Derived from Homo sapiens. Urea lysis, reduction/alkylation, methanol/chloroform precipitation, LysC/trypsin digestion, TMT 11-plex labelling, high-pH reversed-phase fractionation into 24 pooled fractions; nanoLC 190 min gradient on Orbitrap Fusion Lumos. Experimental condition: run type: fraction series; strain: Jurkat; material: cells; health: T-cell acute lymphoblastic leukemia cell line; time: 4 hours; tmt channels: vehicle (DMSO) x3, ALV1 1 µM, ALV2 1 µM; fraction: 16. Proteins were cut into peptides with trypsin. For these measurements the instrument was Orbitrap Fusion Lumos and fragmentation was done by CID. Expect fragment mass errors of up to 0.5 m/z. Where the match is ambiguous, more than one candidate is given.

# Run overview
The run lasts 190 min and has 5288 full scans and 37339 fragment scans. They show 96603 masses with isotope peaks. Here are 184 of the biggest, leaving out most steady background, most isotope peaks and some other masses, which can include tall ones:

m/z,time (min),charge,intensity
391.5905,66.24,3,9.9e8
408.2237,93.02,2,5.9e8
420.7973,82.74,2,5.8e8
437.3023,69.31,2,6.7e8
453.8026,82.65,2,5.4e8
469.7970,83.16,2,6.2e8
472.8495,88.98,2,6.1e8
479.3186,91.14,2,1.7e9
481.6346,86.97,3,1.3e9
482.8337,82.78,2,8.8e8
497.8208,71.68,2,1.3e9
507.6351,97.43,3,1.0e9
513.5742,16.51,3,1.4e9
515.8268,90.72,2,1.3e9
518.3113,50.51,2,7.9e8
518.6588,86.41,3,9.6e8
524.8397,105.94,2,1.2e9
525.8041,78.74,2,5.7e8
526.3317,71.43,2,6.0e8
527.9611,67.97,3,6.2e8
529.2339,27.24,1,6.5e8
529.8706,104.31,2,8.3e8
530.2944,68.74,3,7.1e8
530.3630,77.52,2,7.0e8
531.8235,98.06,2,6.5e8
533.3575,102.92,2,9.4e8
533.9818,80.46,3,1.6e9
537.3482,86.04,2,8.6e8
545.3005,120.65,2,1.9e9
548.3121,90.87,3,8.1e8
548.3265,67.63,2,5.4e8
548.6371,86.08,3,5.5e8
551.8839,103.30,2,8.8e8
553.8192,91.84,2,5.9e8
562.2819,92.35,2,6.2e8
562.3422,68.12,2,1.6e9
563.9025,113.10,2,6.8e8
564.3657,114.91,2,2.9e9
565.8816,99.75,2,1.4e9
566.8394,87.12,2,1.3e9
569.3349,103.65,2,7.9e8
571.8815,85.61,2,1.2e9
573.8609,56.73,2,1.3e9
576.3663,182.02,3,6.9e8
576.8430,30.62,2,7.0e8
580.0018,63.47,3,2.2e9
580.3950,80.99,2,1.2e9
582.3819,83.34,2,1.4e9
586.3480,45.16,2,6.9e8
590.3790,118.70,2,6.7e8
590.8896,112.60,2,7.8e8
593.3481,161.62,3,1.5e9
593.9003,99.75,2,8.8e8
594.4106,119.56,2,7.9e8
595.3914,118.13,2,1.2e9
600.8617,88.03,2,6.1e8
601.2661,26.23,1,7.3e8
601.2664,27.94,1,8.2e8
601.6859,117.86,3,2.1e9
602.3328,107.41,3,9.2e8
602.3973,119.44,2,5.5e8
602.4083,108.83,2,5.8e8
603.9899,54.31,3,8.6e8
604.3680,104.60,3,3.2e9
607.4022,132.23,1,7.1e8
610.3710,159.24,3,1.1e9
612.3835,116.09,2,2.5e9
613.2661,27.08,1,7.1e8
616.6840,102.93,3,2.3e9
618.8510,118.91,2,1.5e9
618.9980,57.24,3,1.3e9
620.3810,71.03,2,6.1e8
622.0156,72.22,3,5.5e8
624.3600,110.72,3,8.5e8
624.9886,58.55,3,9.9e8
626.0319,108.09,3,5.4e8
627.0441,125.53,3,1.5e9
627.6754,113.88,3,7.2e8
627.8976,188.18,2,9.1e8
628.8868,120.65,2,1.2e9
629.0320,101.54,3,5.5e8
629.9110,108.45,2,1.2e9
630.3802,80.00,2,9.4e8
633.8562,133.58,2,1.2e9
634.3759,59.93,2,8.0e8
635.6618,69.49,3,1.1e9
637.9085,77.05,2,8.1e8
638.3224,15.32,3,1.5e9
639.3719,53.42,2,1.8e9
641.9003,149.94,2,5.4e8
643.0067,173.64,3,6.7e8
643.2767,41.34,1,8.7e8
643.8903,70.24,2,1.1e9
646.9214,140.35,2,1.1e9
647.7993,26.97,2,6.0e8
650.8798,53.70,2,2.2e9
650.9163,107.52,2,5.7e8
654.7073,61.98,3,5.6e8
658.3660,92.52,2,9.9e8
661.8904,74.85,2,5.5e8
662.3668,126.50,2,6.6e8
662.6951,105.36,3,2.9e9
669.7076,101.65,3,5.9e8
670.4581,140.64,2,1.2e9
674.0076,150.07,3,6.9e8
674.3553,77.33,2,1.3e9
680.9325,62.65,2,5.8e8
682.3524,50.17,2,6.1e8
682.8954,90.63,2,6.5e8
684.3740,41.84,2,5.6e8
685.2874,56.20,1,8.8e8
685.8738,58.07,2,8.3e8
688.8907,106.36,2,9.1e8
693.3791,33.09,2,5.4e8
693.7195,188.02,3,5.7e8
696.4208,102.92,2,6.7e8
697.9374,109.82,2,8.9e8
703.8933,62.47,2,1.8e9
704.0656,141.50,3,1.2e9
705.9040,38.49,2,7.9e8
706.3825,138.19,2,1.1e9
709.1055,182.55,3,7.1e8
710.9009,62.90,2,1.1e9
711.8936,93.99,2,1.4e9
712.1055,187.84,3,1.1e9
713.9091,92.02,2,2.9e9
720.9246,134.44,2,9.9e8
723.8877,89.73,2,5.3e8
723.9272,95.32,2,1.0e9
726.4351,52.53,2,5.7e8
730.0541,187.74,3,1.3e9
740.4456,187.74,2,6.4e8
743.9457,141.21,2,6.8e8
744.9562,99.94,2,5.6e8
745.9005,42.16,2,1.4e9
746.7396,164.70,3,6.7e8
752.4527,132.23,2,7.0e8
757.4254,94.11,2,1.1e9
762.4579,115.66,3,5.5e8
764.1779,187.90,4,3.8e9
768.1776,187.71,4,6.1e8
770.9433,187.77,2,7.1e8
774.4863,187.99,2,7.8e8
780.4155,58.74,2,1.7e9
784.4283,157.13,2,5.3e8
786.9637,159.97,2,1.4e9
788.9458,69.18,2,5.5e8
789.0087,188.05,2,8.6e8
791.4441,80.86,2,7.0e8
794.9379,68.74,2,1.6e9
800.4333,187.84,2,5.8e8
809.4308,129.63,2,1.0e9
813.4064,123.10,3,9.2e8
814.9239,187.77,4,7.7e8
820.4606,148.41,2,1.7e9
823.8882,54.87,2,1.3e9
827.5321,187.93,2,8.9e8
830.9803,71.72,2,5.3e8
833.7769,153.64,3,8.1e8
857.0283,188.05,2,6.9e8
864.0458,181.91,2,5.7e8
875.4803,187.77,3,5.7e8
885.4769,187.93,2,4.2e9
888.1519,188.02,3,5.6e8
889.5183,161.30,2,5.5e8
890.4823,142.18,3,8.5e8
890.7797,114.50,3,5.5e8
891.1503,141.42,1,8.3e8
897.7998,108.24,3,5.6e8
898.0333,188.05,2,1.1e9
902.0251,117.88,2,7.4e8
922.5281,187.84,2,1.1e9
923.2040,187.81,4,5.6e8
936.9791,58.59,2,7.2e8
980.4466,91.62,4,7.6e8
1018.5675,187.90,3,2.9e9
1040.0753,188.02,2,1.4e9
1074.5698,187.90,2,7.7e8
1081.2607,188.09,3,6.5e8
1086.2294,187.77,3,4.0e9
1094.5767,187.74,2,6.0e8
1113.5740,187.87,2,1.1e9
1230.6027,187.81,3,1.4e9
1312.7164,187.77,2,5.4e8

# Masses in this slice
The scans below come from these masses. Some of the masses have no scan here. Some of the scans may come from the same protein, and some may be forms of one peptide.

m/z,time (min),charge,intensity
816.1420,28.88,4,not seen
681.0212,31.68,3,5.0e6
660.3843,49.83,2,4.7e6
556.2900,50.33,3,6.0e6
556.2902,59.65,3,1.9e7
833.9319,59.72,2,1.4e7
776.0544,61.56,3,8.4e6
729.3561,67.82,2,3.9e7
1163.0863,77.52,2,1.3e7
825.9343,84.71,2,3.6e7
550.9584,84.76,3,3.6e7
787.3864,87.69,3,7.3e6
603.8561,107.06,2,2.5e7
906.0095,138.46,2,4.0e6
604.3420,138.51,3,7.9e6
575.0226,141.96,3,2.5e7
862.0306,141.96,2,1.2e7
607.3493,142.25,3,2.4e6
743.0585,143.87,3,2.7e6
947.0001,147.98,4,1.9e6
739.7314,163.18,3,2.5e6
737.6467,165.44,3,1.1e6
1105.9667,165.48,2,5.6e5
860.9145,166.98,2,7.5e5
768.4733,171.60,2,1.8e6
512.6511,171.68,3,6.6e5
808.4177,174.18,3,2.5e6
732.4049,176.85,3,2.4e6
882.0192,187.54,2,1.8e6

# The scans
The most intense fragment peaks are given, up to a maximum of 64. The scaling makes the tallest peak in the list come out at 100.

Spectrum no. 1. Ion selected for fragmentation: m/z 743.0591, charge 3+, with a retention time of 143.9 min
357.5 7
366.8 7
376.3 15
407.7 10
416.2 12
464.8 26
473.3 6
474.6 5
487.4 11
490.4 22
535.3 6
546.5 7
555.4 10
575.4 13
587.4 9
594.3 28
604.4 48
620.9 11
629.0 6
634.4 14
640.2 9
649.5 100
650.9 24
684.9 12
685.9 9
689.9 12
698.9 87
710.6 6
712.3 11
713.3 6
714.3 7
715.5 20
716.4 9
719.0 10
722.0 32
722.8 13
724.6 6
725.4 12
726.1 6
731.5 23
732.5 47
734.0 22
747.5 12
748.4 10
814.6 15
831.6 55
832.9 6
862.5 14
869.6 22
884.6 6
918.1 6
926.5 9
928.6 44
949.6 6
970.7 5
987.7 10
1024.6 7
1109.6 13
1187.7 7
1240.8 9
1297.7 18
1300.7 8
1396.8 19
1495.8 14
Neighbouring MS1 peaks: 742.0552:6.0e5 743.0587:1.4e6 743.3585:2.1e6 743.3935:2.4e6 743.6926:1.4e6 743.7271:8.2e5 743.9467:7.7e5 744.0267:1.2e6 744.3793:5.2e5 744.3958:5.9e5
Labelled peaks: 366.8 [y4^2], 376.3 [y1], 416.2 [y5^2], 473.3 [y2-NH3], 487.4 [b3], 490.4 [y2], 546.5 [b8-H2O^2], 555.4 [b8^2], 587.4 [y3-NH3], 604.4 [y3], 620.9 [b9^2], 634.4 [b4], 649.5 [b10^2], 689.9 [b11-H2O^2], 698.9 [b11^2], 715.5 [y4-NH3], 716.4 [y4-NH3 M+1], 732.5 [y4], 747.5 [b5], 814.6 [y5-NH3], 831.6 [y5], 862.5 [b6], 869.6 [b14^2], 926.5 [b15^2], 949.6 [b7], 987.7 [y7], 1109.6 [b8], 1240.8 [b9], 1297.7 [b10], 1396.8 [b11], 1495.8 [b12]
Sequence: [TMT6plex]-GSIFLDSC[Carbamidomethyl]MGVVQNNK[TMT6plex]
Probability correct: 0.99
From: Dedicator of cytokinesis protein 9 (DOCK9, Q9BZ29)

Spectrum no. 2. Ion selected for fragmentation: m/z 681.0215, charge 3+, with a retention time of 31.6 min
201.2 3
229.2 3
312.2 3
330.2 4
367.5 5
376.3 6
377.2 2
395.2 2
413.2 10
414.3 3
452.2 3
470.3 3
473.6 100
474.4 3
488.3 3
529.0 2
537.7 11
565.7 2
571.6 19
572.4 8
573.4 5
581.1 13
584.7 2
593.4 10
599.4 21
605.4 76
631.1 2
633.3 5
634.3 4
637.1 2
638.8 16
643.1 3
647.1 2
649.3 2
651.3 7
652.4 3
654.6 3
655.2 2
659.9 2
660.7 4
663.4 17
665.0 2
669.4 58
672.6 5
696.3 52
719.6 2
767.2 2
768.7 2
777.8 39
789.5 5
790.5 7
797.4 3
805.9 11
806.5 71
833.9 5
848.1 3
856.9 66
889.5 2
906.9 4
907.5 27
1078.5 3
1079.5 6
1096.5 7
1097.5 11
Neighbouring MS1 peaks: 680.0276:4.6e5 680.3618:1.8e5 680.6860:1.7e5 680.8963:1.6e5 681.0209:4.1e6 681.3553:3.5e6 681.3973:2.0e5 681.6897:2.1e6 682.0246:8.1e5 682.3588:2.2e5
Labelled peaks: 201.2 [a2], 229.2 [b2], 312.2 [b3-H2O], 330.2 [b3], 376.3 [y1], 377.2 [y1 M+1], 413.2 [b4-H2O], 414.3 [b4-H2O M+1], 470.3 [b5-H2O], 473.6 [y4^2], 488.3 [b5], 537.7 [y5^2 or y10^3], 571.6 [y11^3], 581.1 [y6^2], 599.4 [y12-H2O^3 or y12-NH3^3], 605.4 [y12^3], 633.3 [b6-H2O], 638.8 [y7^2], 651.3 [b6], 652.4 [b6 M+1], 696.3 [y8^2], 777.8 [y9^2], 805.9 [y10^2], 856.9 [y11^2], 1078.5 [b10-H2O], 1096.5 [b10]
Sequence: DLTTGYDDSQPDK[TMT6plex]K[TMT6plex]
Probability correct: 0.99
From: Phosphopentomutase (PGM2, Q96G03)

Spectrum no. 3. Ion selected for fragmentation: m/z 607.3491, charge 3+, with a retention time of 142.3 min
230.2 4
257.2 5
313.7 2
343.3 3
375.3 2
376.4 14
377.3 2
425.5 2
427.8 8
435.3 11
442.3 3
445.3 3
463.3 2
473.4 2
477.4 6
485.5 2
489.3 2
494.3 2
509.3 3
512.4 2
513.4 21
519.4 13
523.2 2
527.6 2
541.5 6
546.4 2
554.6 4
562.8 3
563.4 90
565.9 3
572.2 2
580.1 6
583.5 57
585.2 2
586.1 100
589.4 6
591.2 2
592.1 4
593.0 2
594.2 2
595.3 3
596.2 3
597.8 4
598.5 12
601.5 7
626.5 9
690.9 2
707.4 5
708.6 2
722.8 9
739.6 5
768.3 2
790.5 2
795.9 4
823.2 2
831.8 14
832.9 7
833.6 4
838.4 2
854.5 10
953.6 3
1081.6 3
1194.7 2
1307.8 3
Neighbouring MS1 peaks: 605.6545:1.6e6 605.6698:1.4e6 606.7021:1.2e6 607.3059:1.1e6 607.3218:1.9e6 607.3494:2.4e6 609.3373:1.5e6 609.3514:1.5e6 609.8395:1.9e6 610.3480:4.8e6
Labelled peaks: 257.2 [y2^2], 376.4 [y1], 377.3 [b1], 427.8 [b5^2], 477.4 [b6^2], 509.3 [a2], 513.4 [y2], 519.4 [b2-H2O], 541.5 [b7^2], 597.8 [b8^2], 626.5 [y3], 707.4 [b4], 708.6 [b4 M+1], 722.8 [y10^2 or b10^2], 739.6 [y4], 854.5 [b5], 953.6 [b6], 1081.6 [b7], 1194.7 [b8], 1307.8 [b9]
Sequence: [TMT6plex]-FC[Carbamidomethyl]GLM[Oxidation]VQLLHK[TMT6plex]
Probability correct: 0.99
From: Ribosomal RNA small subunit methyltransferase NEP1 (EMG1, Q92979)

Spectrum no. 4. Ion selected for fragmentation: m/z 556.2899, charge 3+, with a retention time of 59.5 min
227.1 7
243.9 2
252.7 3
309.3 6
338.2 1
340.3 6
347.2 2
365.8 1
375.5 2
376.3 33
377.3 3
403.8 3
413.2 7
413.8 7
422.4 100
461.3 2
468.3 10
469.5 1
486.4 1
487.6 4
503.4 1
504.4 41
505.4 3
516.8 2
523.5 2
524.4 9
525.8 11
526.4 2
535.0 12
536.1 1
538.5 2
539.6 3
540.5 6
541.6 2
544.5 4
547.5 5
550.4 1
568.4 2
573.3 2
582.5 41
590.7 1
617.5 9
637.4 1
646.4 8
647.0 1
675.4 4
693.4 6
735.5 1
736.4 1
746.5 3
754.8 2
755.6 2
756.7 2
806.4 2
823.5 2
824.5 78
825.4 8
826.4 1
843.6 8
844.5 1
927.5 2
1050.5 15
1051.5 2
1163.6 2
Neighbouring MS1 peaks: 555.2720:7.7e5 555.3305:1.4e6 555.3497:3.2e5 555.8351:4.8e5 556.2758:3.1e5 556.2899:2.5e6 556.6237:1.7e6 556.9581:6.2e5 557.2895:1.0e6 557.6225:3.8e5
Labelled peaks: 252.7 [y2^2], 309.3 [y3^2], 376.3 [y1], 377.3 [y1 M+1], 403.8 [b5-H2O^2], 422.4 [y5^2], 461.3 [b6^2], 504.4 [y2], 505.4 [y2 M+1], 525.8 [b7^2], 582.5 [b8^2], 617.5 [y3], 646.4 [b9^2], 675.4 [b4-H2O], 693.4 [b4], 746.5 [y4], 824.5 [b5], 825.4 [b5 M+1], 843.6 [y5], 844.5 [y5 M+1], 1050.5 [b7], 1051.5 [b7 M+1], 1163.6 [b8]
Sequence: [TMT6plex]-NM[Oxidation]DSMPELQK[TMT6plex]
Probability correct: 0.95
From: Regulator of nonsense transcripts 1 (UPF1, Q92900)

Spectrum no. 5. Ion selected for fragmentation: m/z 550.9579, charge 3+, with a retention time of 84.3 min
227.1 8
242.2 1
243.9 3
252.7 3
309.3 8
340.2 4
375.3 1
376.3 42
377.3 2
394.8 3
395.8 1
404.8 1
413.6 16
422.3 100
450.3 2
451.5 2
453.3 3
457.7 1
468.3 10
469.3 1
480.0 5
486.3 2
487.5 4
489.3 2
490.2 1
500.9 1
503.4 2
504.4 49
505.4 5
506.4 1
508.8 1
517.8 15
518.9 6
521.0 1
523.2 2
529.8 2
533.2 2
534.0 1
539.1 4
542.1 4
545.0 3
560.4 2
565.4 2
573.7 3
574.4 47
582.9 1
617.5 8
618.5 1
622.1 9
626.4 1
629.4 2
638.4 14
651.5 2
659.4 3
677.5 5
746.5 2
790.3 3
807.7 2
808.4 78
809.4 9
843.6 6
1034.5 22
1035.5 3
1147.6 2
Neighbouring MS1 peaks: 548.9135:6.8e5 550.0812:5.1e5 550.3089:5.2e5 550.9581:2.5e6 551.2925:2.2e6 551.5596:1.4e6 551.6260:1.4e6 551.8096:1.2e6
Relative to scan 4, this peptide measures about 16.00 Da lighter. Shared peaks include that scan's y1, y2, y2^2, y3, y3^2, y4, y5 and y5^2. Shifted by that mass, divided by the ion's charge: that scan's b4 to 677.5, b5 to 808.4, b6^2 to 453.3, b7 to 1034.5, b7^2 to 517.8.
Labelled peaks: 252.7 [y2^2], 309.3 [y3^2], 376.3 [y1], 377.3 [y1 M+1], 413.6 [y5-H2O^2], 422.3 [y5^2], 453.3 [b6^2], 486.3 [y2-H2O], 504.4 [y2], 505.4 [y2 M+1], 517.8 [b7^2], 574.4 [b8^2], 617.5 [y3], 618.5 [y3 M+1], 638.4 [b9^2], 659.4 [b4-H2O], 677.5 [b4], 746.5 [y4], 790.3 [b5-H2O], 808.4 [b5], 809.4 [b5 M+1], 843.6 [y5], 1034.5 [b7], 1035.5 [b7 M+1], 1147.6 [b8]
Sequence: [TMT6plex]-NMDSMPELQK[TMT6plex]
Probability correct: 0.99
From: Regulator of nonsense transcripts 1 (UPF1, Q92900)

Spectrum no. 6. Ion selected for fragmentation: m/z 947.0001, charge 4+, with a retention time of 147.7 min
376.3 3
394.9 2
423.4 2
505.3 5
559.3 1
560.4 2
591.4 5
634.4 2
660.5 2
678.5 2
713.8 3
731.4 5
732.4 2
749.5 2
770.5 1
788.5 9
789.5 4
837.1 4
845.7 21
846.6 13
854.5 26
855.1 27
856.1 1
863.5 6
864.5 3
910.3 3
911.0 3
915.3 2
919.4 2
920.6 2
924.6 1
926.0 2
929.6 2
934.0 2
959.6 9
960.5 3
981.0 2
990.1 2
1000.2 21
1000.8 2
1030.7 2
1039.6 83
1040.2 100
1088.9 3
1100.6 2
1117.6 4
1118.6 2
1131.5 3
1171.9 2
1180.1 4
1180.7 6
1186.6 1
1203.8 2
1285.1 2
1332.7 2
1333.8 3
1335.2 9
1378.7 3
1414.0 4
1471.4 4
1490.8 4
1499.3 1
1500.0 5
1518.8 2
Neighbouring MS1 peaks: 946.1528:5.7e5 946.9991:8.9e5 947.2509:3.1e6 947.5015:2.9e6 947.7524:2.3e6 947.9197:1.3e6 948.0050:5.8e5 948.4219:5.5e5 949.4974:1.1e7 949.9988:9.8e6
Labelled peaks: 376.3 [y1], 394.9 [y5^2], 423.4 [y6^2], 505.3 [y2], 560.4 [b3], 634.4 [y3], 788.5 [y5], 789.5 [y5 M+1], 845.7 [y6 or y15-H2O^2], 854.5 [y15^2], 959.6 [y7], 960.5 [y7 M+1], 1039.6 [b19^2], 1117.6 [y9], 1118.6 [y9 M+1], 1180.1 [b22^2], 1335.2 [b25^2], 1414.0 [b27^2]
Sequence: [TMT6plex]-SQDGGELTSPALGLASHQVPPSPLVSANGPGEEK[TMT6plex]
Probability correct: 0.90
From: Homer protein homolog 3 (HOMER3, Q9NSC5)

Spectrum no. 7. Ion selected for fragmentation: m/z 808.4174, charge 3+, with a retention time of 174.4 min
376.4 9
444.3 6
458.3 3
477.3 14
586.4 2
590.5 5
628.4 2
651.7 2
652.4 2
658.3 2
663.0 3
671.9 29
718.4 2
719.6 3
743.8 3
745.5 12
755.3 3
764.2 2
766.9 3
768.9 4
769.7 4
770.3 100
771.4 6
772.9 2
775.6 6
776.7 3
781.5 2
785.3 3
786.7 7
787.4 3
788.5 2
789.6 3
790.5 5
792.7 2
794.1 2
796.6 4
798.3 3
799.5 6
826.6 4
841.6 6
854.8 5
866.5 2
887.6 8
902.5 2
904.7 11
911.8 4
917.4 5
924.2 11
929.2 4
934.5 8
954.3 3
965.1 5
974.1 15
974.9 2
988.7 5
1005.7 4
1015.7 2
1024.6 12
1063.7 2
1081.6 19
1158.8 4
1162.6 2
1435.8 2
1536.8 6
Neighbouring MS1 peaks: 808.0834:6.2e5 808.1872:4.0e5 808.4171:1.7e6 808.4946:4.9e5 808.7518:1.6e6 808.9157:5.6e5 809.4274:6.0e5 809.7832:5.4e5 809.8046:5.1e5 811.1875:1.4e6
Labelled peaks: 376.4 [y1], 477.3 [y2 or b4], 590.5 [y3], 671.9 [y11^2], 718.4 [b13^2], 719.6 [y4], 745.5 [y12^2], 790.5 [y5], 887.6 [y6], 934.5 [b8], 974.1 [y16^2 or b18^2], 988.7 [y7], 1024.6 [b19^2], 1081.6 [b9], 1435.8 [b13], 1536.8 [b14]
Sequence: FSELPTQMFPEGATPAEITK[TMT6plex]
Probability correct: 0.90
From: Protein AAR2 homolog (AAR2, Q9Y312)

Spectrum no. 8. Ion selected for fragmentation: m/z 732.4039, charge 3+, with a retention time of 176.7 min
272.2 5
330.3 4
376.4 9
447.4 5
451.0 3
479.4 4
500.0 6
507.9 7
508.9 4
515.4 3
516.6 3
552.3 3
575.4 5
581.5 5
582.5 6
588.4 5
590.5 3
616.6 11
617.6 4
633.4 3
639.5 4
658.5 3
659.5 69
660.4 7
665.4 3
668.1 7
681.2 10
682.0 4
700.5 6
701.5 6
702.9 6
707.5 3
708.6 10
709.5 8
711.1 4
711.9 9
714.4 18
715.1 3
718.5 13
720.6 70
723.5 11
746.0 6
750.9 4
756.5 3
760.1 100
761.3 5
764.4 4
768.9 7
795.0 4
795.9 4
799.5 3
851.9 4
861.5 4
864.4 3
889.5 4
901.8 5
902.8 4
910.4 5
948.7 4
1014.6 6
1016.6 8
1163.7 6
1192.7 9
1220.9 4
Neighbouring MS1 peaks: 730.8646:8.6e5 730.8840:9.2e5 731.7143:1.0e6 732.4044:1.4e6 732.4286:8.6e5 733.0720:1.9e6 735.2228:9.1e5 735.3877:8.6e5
Labelled peaks: 330.3 [y4^2], 376.4 [y1], 447.4 [y2], 515.4 [b3], 588.4 [a4], 590.5 [y10^2], 639.5 [b11^2], 659.5 [y4], 660.4 [y4 M+1], 668.1 [b12^2], 701.5 [a5], 718.5 [b13^2], 760.1 [b14-H2O^2], 768.9 [b14^2], 799.5 [b6-NH3], 861.5 [y6], 1014.6 [y9-H2O], 1016.6 [b8], 1163.7 [b9], 1220.9 [b10]
Sequence: [TMT6plex]-LGN[Deamidated]TISSLFGGGTTPDAK[TMT6plex]
Probability correct: 0.95
From: Hypoxia up-regulated protein 1 (HYOU1, Q9Y4L1)

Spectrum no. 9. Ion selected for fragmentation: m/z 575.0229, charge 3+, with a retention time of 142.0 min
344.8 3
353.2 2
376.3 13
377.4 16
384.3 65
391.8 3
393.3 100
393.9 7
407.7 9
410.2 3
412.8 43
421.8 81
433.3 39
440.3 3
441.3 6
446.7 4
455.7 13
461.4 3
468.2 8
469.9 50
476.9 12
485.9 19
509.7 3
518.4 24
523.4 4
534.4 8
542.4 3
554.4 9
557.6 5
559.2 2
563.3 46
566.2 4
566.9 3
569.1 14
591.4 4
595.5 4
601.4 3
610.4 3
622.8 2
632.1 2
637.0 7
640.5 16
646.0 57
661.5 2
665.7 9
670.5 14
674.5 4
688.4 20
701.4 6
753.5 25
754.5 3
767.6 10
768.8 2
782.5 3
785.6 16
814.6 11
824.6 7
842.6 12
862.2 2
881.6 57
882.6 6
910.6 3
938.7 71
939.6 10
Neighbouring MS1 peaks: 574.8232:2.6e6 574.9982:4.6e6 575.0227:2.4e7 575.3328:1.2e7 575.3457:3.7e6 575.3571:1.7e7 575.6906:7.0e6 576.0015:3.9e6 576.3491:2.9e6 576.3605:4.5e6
Labelled peaks: 376.3 [y1], 393.3 [y6^2], 421.8 [y7^2], 433.3 [y2], 440.3 [b2], 441.3 [b6^2], 469.9 [b7^2], 476.9 [y8-H2O^2], 485.9 [y8^2], 518.4 [b8^2], 534.4 [y3], 542.4 [y9^2], 566.9 [b9^2], 569.1 [precursor-H2O^3], 591.4 [y4], 595.5 [b10^2], 640.5 [b4], 646.0 [b11^2], 670.5 [y5-H2O], 674.5 [b12^2], 688.4 [y5], 753.5 [b5], 754.5 [b5 M+1], 785.6 [y6], 842.6 [y7], 881.6 [b6], 882.6 [b6 M+1], 938.7 [b7], 939.6 [b7 M+1]
Sequence: [TMT6plex]-PLSLIQGPPGTGK[TMT6plex]
Probability correct: 0.99
From: Regulator of nonsense transcripts 1 (UPF1, Q92900)

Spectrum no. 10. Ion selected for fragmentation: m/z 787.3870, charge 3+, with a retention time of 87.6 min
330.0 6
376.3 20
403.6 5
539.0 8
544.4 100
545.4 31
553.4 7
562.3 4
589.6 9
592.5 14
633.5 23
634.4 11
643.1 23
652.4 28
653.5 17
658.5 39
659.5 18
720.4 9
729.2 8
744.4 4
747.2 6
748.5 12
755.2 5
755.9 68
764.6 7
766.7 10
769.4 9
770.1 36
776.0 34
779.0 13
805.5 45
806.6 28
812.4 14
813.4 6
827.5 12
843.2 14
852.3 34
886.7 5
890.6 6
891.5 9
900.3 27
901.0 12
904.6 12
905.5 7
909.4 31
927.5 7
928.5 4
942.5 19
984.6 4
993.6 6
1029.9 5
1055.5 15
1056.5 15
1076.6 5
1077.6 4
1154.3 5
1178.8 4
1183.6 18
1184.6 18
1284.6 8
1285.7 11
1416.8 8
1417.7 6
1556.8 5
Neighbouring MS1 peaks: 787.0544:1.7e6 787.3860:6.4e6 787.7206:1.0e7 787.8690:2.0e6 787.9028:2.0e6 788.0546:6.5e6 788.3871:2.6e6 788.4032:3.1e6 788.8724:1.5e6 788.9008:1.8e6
Labelled peaks: 330.0 [y4^2], 376.3 [y1], 539.0 [y8^2], 544.4 [y3], 545.4 [y3 M+1], 553.4 [b2], 589.6 [y9^2], 592.5 [b7^2], 643.1 [b8^2], 652.4 [b3], 658.5 [y4], 659.5 [y4 M+1], 729.2 [b10^2], 769.4 [b11-H2O^2], 805.5 [y5], 806.6 [y5 M+1], 812.4 [b4], 813.4 [b4 M+1], 843.2 [b12-H2O^2], 852.3 [b12^2], 886.7 [y6-H2O], 904.6 [y6], 905.5 [y6 M+1], 909.4 [b13^2 or b5-H2O], 927.5 [b5], 928.5 [b5 M+1], 1055.5 [b6], 1076.6 [y8], 1077.6 [y8 M+1], 1183.6 [b7], 1284.6 [b8], 1416.8 [y11-NH3], 1417.7 [y11-NH3 M+1]
Sequence: [TMT6plex]-C[Carbamidomethyl]YVC[Carbamidomethyl]DQQTN[Deamidated]GVFNPAK[TMT6plex]
Probability correct: 0.85
Other contenders: [TMT6plex]-C[Carbamidomethyl]YVC[Carbamidomethyl]DQQTNGVFN[Deamidated]PAK[TMT6plex] (0.05)
The doubt is over which residue is modified.
From: E3 ubiquitin-protein ligase RNF113A (RNF113A, O15541)

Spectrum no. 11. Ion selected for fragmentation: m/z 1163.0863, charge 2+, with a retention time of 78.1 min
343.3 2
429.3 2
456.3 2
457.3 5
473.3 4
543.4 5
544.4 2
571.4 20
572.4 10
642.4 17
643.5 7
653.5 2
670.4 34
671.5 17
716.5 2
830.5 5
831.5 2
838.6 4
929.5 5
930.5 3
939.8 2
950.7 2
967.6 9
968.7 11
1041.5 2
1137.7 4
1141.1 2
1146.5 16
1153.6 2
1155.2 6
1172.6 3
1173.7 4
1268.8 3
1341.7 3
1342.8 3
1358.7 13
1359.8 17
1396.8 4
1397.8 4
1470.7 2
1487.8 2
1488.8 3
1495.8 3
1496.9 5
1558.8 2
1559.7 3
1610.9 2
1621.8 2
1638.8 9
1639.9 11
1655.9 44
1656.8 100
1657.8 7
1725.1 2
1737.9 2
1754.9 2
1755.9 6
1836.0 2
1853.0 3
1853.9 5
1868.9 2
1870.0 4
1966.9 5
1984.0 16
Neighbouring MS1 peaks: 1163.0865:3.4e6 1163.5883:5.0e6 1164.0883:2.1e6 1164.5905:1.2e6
Labelled peaks: 429.3 [a2], 456.3 [y4-NH3], 457.3 [b2], 473.3 [y4], 543.4 [a3], 571.4 [b3], 572.4 [b3 M+1], 642.4 [a4], 653.5 [b4-NH3], 670.4 [b4], 671.5 [b4 M+1], 716.5 [y6], 830.5 [y7], 831.5 [y7 M+1], 838.6 [b6], 929.5 [y8], 930.5 [y8 M+1], 950.7 [b7-NH3], 967.6 [b7], 1041.5 [y9-NH3], 1153.6 [b9], 1172.6 [y10], 1341.7 [y12-NH3], 1358.7 [y12], 1396.8 [b11], 1397.8 [b11 M+1], 1470.7 [y13-NH3], 1495.8 [b12], 1638.8 [y15-NH3], 1639.9 [y15-NH3 M+1], 1655.9 [y15], 1737.9 [y16-NH3], 1754.9 [y16], 1836.0 [b15-NH3], 1853.0 [b15], 1868.9 [y17]
Sequence: [TMT6plex]-INNVPAEGENEVNNELANR
Probability correct: 0.99
From: CYFIP-related Rac1 interactor B (CYRIB, Q9NUQ9)

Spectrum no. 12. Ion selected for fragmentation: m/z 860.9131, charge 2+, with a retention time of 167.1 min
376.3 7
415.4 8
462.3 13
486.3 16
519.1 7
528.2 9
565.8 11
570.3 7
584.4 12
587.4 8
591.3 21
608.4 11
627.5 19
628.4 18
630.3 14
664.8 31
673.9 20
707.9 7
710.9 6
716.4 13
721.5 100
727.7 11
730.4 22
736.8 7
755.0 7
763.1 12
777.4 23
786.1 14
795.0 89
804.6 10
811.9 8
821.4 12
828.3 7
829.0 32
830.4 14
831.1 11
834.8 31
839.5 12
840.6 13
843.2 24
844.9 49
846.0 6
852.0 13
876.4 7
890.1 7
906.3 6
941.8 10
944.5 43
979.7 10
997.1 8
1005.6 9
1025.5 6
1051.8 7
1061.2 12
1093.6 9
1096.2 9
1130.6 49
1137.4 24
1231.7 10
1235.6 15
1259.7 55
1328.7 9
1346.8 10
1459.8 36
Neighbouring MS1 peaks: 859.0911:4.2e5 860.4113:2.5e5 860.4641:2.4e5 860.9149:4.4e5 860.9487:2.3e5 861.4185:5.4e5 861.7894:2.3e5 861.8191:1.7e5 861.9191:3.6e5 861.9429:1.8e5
Labelled peaks: 415.4 [b2], 462.3 [y4], 486.3 [b3], 570.3 [b4-NH3], 587.4 [b4], 591.3 [y5], 716.4 [b5], 777.4 [y6], 852.0 [precursor-H2O^2], 944.5 [b7], 1005.6 [y8], 1130.6 [b8], 1231.7 [a9], 1235.6 [y10], 1259.7 [b9], 1328.7 [b10-H2O], 1346.8 [b10], 1459.8 [b11]
Sequence: [TMT6plex]-NAATEDLWESLEN
Probability correct: 0.99
From: Puromycin-sensitive aminopeptidase (NPEPPS, P55786)

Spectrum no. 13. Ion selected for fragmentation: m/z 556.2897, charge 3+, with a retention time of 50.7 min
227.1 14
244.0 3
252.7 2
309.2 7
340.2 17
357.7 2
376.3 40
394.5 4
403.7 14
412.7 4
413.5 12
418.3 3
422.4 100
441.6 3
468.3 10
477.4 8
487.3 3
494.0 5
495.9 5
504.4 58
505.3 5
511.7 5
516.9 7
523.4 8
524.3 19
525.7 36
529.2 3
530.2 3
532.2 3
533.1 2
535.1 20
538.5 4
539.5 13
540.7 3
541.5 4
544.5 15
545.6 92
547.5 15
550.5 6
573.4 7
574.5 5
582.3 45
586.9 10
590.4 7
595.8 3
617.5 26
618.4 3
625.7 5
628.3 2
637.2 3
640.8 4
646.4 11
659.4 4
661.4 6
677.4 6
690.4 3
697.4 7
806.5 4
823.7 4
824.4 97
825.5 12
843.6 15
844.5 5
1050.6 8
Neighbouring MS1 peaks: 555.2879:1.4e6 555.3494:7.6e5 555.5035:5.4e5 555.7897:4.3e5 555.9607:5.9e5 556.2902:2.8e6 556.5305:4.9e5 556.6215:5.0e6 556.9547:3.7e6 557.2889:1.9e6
The same precursor as scan 4, but 9 min earlier. A modification may sit on another residue here, which would move the fragments between the two sites. The peaks in common include scan 4's b8^2, b9^2, y1, y2, y2^2, y3, y5 and y5^2.
Labelled peaks: 252.7 [y2^2], 376.3 [y1], 403.7 [b5-H2O^2], 412.7 [b5^2], 413.5 [y5-H2O^2], 422.4 [y5^2], 495.9 [y6^2], 504.4 [y2], 505.3 [y2 M+1], 525.7 [b7^2], 539.5 [y7^2], 582.3 [b8^2], 590.4 [b3], 617.5 [y3], 618.4 [y3 M+1], 646.4 [b9^2], 659.4 [b4-H2O], 677.4 [b4], 824.4 [b5], 825.5 [b5 M+1], 843.6 [y5], 844.5 [y5 M+1], 1050.6 [b7]
Sequence: [TMT6plex]-NMDSM[Oxidation]PELQK[TMT6plex]
Probability correct: 0.99
From: Regulator of nonsense transcripts 1 (UPF1, Q92900)

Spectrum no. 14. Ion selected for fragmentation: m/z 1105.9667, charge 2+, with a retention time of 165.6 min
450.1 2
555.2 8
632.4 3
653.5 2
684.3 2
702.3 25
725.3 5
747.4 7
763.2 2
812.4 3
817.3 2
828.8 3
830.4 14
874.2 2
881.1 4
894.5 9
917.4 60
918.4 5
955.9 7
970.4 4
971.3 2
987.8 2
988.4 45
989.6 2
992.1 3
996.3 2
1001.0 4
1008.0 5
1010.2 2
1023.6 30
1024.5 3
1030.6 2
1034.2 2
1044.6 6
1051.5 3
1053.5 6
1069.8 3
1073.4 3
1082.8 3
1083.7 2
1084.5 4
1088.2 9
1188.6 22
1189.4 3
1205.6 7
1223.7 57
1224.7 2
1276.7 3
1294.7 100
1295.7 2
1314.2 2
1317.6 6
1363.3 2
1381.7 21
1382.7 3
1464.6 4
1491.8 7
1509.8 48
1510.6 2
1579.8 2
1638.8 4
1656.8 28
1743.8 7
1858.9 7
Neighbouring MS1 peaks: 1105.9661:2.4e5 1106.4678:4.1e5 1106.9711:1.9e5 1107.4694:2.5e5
Labelled peaks: 450.1 [y4-H2O], 555.2 [y5], 632.4 [b4], 684.3 [y6-H2O], 702.3 [y6], 747.4 [b5], 812.4 [y7-H2O], 830.4 [y7], 894.5 [b6], 917.4 [y8], 918.4 [y8 M+1], 970.4 [y9-H2O], 988.4 [y9], 1023.6 [b7], 1024.5 [b7 M+1], 1084.5 [y10-NH3], 1188.6 [y11], 1189.4 [y11 M+1], 1205.6 [b9-H2O], 1223.7 [b9], 1224.7 [b9 M+1], 1276.7 [b10-H2O], 1294.7 [b10], 1295.7 [b10 M+1], 1317.6 [y12], 1381.7 [b11], 1382.7 [b11 M+1], 1464.6 [y13], 1491.8 [b12-H2O], 1509.8 [b12], 1510.6 [b12 M+1], 1579.8 [y14], 1638.8 [b13-H2O], 1656.8 [b13], 1743.8 [b14], 1858.9 [b15]
Sequence: [TMT6plex]-SGEEDFESLASQFSDC[Carbamidomethyl]SS
Probability correct: 0.99
From: Peptidyl-prolyl cis-trans isomerase NIMA-interacting 1 (PIN1, Q13526)

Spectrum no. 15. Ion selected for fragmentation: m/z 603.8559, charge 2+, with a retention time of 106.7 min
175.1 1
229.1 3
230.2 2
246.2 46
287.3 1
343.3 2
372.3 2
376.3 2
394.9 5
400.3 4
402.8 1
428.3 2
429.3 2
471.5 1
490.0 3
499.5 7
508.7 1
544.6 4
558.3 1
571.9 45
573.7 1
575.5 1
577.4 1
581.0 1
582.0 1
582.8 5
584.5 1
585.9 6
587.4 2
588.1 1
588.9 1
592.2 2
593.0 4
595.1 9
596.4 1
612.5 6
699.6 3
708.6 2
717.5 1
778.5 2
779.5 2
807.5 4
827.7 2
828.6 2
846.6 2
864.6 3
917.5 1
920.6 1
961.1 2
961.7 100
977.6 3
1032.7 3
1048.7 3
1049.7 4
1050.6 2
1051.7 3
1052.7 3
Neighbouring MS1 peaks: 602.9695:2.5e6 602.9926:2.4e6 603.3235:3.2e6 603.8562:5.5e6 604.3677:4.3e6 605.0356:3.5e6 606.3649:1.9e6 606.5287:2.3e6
Labelled peaks: 229.1 [y2-NH3], 246.2 [y2], 400.3 [b2], 499.5 [b3], 595.1 [precursor-H2O^2], 612.5 [b4], 699.6 [b5], 708.6 [y6], 807.5 [y7], 846.6 [b6], 961.7 [b7], 1032.7 [b8]
Sequence: [TMT6plex]-GIVISFDAR
Probability correct: 0.99
From: Phosphopentomutase (PGM2, Q96G03)

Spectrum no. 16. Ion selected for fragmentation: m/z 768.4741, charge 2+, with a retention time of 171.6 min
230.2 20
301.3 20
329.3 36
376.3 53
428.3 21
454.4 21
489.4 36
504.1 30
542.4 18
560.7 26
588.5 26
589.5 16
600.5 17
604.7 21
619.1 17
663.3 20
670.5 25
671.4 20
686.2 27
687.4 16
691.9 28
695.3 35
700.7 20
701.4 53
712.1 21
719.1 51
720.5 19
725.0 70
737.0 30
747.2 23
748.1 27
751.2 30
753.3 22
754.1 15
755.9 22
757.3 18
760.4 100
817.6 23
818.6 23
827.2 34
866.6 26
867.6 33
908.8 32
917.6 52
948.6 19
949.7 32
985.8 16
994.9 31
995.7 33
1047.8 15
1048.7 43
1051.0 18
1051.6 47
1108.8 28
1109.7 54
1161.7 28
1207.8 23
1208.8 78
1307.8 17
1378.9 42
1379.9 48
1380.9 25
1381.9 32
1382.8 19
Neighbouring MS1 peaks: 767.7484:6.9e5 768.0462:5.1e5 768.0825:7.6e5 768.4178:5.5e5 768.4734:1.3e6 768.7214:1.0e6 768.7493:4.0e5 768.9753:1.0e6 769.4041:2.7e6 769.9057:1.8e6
Labelled peaks: 301.3 [a1], 329.3 [b1], 376.3 [y1], 428.3 [b2], 489.4 [y2], 542.4 [b3], 588.5 [y3], 604.7 [y9^2], 670.5 [b5], 817.6 [b6], 866.6 [y5], 948.6 [b7], 1108.8 [y8], 1207.8 [y9]
Sequence: [TMT6plex]-VVNGAFMVLK[TMT6plex]
Probability correct: 0.99
From: DDB1- and CUL4-associated factor 5 (DCAF5, Q96JK2)

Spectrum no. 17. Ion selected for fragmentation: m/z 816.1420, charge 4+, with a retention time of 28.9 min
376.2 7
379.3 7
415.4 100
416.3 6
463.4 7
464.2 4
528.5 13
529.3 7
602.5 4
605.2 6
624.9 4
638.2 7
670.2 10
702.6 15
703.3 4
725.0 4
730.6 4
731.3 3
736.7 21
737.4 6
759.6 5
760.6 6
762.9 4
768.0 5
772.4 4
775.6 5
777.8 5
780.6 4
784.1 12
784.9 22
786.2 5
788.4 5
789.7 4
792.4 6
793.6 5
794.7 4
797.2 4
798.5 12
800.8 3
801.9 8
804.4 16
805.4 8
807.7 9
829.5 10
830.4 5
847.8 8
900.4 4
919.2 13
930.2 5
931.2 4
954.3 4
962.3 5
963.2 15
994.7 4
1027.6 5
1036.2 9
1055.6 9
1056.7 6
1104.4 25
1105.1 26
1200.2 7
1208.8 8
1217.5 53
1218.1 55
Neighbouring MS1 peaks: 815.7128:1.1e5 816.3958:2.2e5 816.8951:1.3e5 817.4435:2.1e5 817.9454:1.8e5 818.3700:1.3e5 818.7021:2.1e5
Labelled peaks: 376.2 [y1], 415.4 [b5^2], 528.5 [b7^2], 602.5 [y3], 670.2 [b10^2], 702.6 [y10^2], 736.7 [y19^3], 829.5 [b5], 830.4 [b5 M+1], 919.2 [y15^2], 930.2 [b16^2], 994.7 [b17^2], 1055.6 [b7 or y18^2], 1104.4 [y19^2], 1217.5 [y21^2], 1218.1 [y8]
Sequence: [TMT6plex]-RPAC[Carbamidomethyl]DPEPGESGSSSDEGC[Carbamidomethyl]TVVRPEK[TMT6plex]
Probability correct: 0.99
From: E3 ubiquitin-protein ligase RNF113A (RNF113A, O15541)

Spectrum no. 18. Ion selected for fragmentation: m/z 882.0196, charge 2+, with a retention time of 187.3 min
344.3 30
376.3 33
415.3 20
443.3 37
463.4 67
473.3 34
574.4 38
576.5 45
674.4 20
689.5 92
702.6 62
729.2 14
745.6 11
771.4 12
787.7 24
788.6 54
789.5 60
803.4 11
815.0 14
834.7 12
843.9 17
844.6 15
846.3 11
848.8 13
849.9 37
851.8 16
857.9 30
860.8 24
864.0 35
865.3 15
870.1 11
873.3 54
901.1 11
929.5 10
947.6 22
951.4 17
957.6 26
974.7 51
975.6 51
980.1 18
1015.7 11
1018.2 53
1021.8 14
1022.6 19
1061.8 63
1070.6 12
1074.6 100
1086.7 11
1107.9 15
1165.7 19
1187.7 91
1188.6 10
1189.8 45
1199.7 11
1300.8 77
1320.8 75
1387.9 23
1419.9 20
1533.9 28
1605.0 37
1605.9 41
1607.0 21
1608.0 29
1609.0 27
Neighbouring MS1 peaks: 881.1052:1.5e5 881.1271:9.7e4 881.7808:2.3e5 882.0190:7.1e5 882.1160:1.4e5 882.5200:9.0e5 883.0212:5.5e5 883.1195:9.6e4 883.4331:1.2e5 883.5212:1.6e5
Labelled peaks: 344.3 [b1], 376.3 [y1], 415.3 [a2], 443.3 [b2], 463.4 [y2], 574.4 [b3], 576.5 [y3], 689.5 [y4], 702.6 [b4], 788.6 [y5], 789.5 [b5], 873.3 [precursor-H2O^2], 947.6 [a6], 957.6 [b6-H2O], 974.7 [y6], 975.6 [b6], 1061.8 [y7], 1074.6 [b7], 1187.7 [b8], 1188.6 [b8 M+1], 1189.8 [y8], 1300.8 [b9], 1320.8 [y9], 1387.9 [b10], 1419.9 [y10]
Sequence: [TMT6plex]-NVMQSWVLISK[TMT6plex]
Probability correct: 0.99
From: Sperm-associated antigen 5 (SPAG5, Q96R06)

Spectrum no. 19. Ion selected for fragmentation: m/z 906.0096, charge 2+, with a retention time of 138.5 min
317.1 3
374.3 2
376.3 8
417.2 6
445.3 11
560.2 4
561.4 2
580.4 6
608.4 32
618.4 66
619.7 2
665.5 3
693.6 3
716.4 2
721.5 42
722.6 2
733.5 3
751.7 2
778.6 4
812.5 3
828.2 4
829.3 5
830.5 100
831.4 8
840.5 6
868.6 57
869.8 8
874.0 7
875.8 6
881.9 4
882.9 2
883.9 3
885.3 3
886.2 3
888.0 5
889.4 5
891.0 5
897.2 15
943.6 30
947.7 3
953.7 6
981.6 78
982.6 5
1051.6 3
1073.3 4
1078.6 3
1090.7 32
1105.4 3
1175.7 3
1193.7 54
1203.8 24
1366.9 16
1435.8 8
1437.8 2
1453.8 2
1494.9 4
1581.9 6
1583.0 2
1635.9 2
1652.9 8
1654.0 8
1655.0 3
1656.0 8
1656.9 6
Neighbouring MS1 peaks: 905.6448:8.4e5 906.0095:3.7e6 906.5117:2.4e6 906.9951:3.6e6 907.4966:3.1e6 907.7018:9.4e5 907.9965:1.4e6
Labelled peaks: 317.1 [b1], 374.3 [b2], 376.3 [y1], 445.3 [b3], 580.4 [a4], 608.4 [b4], 618.4 [y4], 693.6 [a5], 716.4 [y5-NH3], 721.5 [b5], 722.6 [b5 M+1], 733.5 [y5], 812.5 [y6-H2O], 830.5 [y6], 831.4 [y6 M+1], 840.5 [a6], 868.6 [b6], 869.8 [b6 M+1], 897.2 [precursor-H2O^2], 943.6 [y7], 953.7 [a7], 981.6 [b7], 982.6 [b7 M+1], 1078.6 [b8], 1090.7 [y8], 1175.7 [b9-H2O], 1193.7 [b9], 1203.8 [y9], 1366.9 [y10], 1435.8 [b12], 1437.8 [y11], 1494.9 [y12]
Sequence: [TMT6plex]-SGAYLFLPDGNAK[TMT6plex]
Probability correct: 0.99
From: Alpha-mannosidase 2 (MAN2A1, Q16706)

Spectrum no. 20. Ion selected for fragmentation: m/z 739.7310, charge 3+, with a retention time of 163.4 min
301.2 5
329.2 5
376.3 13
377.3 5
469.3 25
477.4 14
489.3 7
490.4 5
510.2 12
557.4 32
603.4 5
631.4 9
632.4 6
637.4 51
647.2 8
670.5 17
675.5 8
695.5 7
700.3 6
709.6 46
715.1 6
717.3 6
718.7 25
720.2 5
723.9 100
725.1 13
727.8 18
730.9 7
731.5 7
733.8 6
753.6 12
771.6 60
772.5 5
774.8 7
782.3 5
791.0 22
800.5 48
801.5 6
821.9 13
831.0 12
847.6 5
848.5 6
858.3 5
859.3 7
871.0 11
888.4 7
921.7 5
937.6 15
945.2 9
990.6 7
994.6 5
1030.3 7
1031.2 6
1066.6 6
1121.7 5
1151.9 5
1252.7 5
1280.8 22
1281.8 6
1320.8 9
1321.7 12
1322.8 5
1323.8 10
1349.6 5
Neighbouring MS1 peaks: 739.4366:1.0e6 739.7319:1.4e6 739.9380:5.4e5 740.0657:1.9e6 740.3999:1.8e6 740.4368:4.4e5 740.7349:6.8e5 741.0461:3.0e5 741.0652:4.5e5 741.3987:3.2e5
Labelled peaks: 376.3 [y1], 469.3 [y5^2], 477.4 [y2], 557.4 [b3], 637.4 [y3], 670.5 [b4], 675.5 [y8^2], 709.6 [b10^2], 723.9 [y9^2], 753.6 [b5-H2O], 771.6 [b5], 772.5 [b5 M+1], 791.0 [b11^2], 800.5 [y4], 801.5 [y4 M+1], 821.9 [y11-H2O^2], 831.0 [y11^2], 871.0 [b12^2], 921.7 [b13^2], 937.6 [y5], 945.2 [y13^2], 1066.6 [y6], 1151.9 [b8], 1252.7 [y7], 1280.8 [b9], 1281.8 [b9 M+1], 1349.6 [y8]
Sequence: [TMT6plex]-VIDLTPPWEHYC[Carbamidomethyl]TK[TMT6plex]
Probability correct: 0.99
From: Auxilin (DNAJC6, O75061)

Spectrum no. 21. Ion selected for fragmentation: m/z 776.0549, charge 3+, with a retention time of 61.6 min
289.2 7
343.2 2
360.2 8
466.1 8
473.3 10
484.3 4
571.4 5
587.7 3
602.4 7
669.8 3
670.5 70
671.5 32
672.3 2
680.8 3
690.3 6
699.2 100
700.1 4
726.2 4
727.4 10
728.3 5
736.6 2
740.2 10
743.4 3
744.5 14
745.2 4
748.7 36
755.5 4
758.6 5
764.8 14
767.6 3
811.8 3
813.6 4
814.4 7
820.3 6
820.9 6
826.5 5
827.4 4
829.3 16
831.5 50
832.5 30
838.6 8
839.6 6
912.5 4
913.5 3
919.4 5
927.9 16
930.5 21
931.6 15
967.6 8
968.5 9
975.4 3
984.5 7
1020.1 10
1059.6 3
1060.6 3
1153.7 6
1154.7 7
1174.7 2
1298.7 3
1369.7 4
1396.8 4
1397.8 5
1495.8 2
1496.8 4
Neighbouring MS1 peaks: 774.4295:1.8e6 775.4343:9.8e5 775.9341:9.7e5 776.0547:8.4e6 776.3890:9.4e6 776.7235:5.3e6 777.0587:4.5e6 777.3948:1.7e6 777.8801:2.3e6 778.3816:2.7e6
Compared with scan 11, the neutral mass is about 0.98 Da heavier. Recurring here: scan 11's b3, b4, b6, b7, b9, b11, b12 and y4.
Labelled peaks: 289.2 [y2], 360.2 [y3], 473.3 [y4], 571.4 [b3], 602.4 [y5], 670.5 [b4], 671.5 [b4 M+1], 699.2 [b11^2], 748.7 [b12^2], 767.6 [b5], 814.4 [y7-NH3], 829.3 [y15^2], 831.5 [y7], 832.5 [y7 M+1], 838.6 [b6], 912.5 [y8-H2O], 927.9 [b15^2], 930.5 [y8], 931.6 [y8 M+1], 967.6 [b7], 1059.6 [y9], 1153.7 [b9], 1396.8 [b11], 1495.8 [b12]
Sequence: [TMT6plex]-INNVPAEGENEVNN[Deamidated]ELANR
Probability correct: 0.80
Other contenders: [TMT6plex]-INNVPAEGENEVN[Deamidated]NELANR (0.20)
The doubt is over which residue is modified.
From: CYFIP-related Rac1 interactor B (CYRIB, Q9NUQ9)

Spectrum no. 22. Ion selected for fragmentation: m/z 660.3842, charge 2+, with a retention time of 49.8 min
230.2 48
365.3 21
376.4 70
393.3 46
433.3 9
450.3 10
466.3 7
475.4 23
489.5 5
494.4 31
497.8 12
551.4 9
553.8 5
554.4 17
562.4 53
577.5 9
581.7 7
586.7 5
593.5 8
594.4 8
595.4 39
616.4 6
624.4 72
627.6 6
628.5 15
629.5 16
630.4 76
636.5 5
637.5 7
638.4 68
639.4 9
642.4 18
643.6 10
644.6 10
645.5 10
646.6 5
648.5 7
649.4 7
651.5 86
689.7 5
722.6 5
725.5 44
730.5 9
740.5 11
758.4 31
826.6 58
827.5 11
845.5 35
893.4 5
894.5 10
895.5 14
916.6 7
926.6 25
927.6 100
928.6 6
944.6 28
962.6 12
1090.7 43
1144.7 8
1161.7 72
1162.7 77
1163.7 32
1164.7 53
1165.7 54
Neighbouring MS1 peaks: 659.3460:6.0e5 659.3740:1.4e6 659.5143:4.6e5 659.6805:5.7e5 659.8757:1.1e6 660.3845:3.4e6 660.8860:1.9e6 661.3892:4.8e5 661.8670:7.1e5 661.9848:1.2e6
Labelled peaks: 365.3 [a1], 376.4 [y1], 393.3 [b1], 466.3 [a2], 475.4 [y2], 494.4 [b2], 562.4 [y3], 577.5 [b3-H2O], 595.4 [b3], 651.5 [precursor-H2O^2], 725.5 [y4], 730.5 [a4], 740.5 [b4-H2O], 758.4 [b4], 826.6 [y5], 845.5 [b5], 916.6 [a6], 926.6 [b6-H2O], 927.6 [y6], 928.6 [y6 M+1], 944.6 [b6]
Sequence: [TMT6plex]-YTTYSVK[TMT6plex]
Probability correct: 0.99
From: Serine/threonine-protein kinase Nek4 (NEK4, P51957)

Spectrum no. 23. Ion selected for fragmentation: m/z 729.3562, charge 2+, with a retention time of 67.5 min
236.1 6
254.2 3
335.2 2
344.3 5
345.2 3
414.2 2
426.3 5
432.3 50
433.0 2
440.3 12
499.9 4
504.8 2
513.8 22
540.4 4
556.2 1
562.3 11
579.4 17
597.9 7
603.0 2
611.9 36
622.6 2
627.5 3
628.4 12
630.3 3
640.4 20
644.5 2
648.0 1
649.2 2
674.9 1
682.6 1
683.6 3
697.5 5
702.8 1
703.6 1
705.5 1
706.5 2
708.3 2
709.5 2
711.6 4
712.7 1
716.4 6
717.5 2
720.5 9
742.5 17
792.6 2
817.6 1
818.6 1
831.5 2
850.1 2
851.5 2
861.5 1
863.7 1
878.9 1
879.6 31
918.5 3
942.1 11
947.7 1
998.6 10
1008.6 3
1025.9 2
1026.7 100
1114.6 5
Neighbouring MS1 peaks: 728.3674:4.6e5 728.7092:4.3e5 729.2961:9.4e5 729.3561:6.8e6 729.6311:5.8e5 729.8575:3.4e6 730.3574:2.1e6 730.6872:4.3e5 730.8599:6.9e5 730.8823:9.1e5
Labelled peaks: 236.1 [y2], 335.2 [y3], 344.3 [b1], 432.3 [y4], 440.3 [b6^2], 513.8 [b7^2], 540.4 [b3], 562.3 [b8^2], 579.4 [y5], 611.9 [b9^2], 627.5 [b4], 640.4 [b10^2], 716.4 [y6], 717.5 [y6 M+1], 720.5 [precursor-H2O^2], 742.5 [b5], 851.5 [a6], 879.6 [b6], 918.5 [y8], 998.6 [a7], 1008.6 [b7-H2O], 1026.7 [b7], 1114.6 [y10]
Sequence: [TMT6plex]-NPVSDHFPVGC[Carbamidomethyl]
Probability correct: 0.99
From: Ribosomal RNA small subunit methyltransferase NEP1 (EMG1, Q92979)

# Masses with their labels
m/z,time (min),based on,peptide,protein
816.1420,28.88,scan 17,[TMT6plex]-RPAC[Carbamidomethyl]DPEPGESGSSSDEGC[Carbamidomethyl]TVVRPEK[TMT6plex],RNF113A
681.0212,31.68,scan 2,DLTTGYDDSQPDK[TMT6plex]K[TMT6plex],PGM2
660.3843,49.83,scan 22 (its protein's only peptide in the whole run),[TMT6plex]-YTTYSVK[TMT6plex],NEK4 (rests on one peptide)
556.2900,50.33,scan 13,[TMT6plex]-NMDSM[Oxidation]PELQK[TMT6plex],UPF1
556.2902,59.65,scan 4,[TMT6plex]-NM[Oxidation]DSMPELQK[TMT6plex],UPF1
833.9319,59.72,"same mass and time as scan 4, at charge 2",[TMT6plex]-NM[Oxidation]DSMPELQK[TMT6plex],UPF1
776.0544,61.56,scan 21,[TMT6plex]-INNVPAEGENEVNN[Deamidated]ELANR (site uncertain),CYRIB
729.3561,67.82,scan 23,[TMT6plex]-NPVSDHFPVGC[Carbamidomethyl],EMG1
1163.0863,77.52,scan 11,[TMT6plex]-INNVPAEGENEVNNELANR,CYRIB
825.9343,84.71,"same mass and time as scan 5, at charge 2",[TMT6plex]-NMDSMPELQK[TMT6plex],UPF1
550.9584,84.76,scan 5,[TMT6plex]-NMDSMPELQK[TMT6plex],UPF1
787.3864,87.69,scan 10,[TMT6plex]-C[Carbamidomethyl]YVC[Carbamidomethyl]DQQTN[Deamidated]GVFNPAK[TMT6plex] (site uncertain),RNF113A
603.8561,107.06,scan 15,[TMT6plex]-GIVISFDAR,PGM2
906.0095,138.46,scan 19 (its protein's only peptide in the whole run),[TMT6plex]-SGAYLFLPDGNAK[TMT6plex],MAN2A1 (rests on one peptide)
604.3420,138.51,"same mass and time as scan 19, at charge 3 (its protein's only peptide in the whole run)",[TMT6plex]-SGAYLFLPDGNAK[TMT6plex],MAN2A1 (rests on one peptide)
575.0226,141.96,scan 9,[TMT6plex]-PLSLIQGPPGTGK[TMT6plex],UPF1
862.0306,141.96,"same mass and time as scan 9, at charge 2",[TMT6plex]-PLSLIQGPPGTGK[TMT6plex],UPF1
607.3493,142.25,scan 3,[TMT6plex]-FC[Carbamidomethyl]GLM[Oxidation]VQLLHK[TMT6plex],EMG1
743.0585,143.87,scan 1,[TMT6plex]-GSIFLDSC[Carbamidomethyl]MGVVQNNK[TMT6plex],DOCK9
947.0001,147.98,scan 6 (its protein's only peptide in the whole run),[TMT6plex]-SQDGGELTSPALGLASHQVPPSPLVSANGPGEEK[TMT6plex],HOMER3 (rests on one peptide)
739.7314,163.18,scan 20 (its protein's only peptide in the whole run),[TMT6plex]-VIDLTPPWEHYC[Carbamidomethyl]TK[TMT6plex],DNAJC6 (rests on one peptide)
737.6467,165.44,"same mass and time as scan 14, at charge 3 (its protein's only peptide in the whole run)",[TMT6plex]-SGEEDFESLASQFSDC[Carbamidomethyl]SS,PIN1 (rests on one peptide)
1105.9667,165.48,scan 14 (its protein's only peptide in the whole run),[TMT6plex]-SGEEDFESLASQFSDC[Carbamidomethyl]SS,PIN1 (rests on one peptide)
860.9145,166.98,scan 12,[TMT6plex]-NAATEDLWESLEN,NPEPPS
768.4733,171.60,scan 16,[TMT6plex]-VVNGAFMVLK[TMT6plex],DCAF5
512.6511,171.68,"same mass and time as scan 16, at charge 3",[TMT6plex]-VVNGAFMVLK[TMT6plex],DCAF5
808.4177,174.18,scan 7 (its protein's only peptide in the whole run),FSELPTQMFPEGATPAEITK[TMT6plex],AAR2 (rests on one peptide)
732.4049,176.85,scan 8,[TMT6plex]-LGN[Deamidated]TISSLFGGGTTPDAK[TMT6plex],HYOU1
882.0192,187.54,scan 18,[TMT6plex]-NVMQSWVLISK[TMT6plex],SPAG5

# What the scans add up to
- Scans 2 and 15: 2 peptides of Phosphopentomutase (PGM2, Q96G03). These scans cover residues 100-108 and 520-533 of its 612 residues.
- Scans 3 and 23: 2 peptides of Ribosomal RNA small subunit methyltransferase NEP1 (EMG1, Q92979). These scans cover residues 133-143 and 161-171 of its 244 residues.
- Scans 4, 5, 9 and 13: 2 peptides of Regulator of nonsense transcripts 1 (UPF1, Q92900). These scans cover residues 497-509 and 578-587 of its 1129 residues.
- Scans 10 and 17: 2 peptides of E3 ubiquitin-protein ligase RNF113A (RNF113A, O15541). These scans cover residues 33-58 and 296-311 of its 343 residues.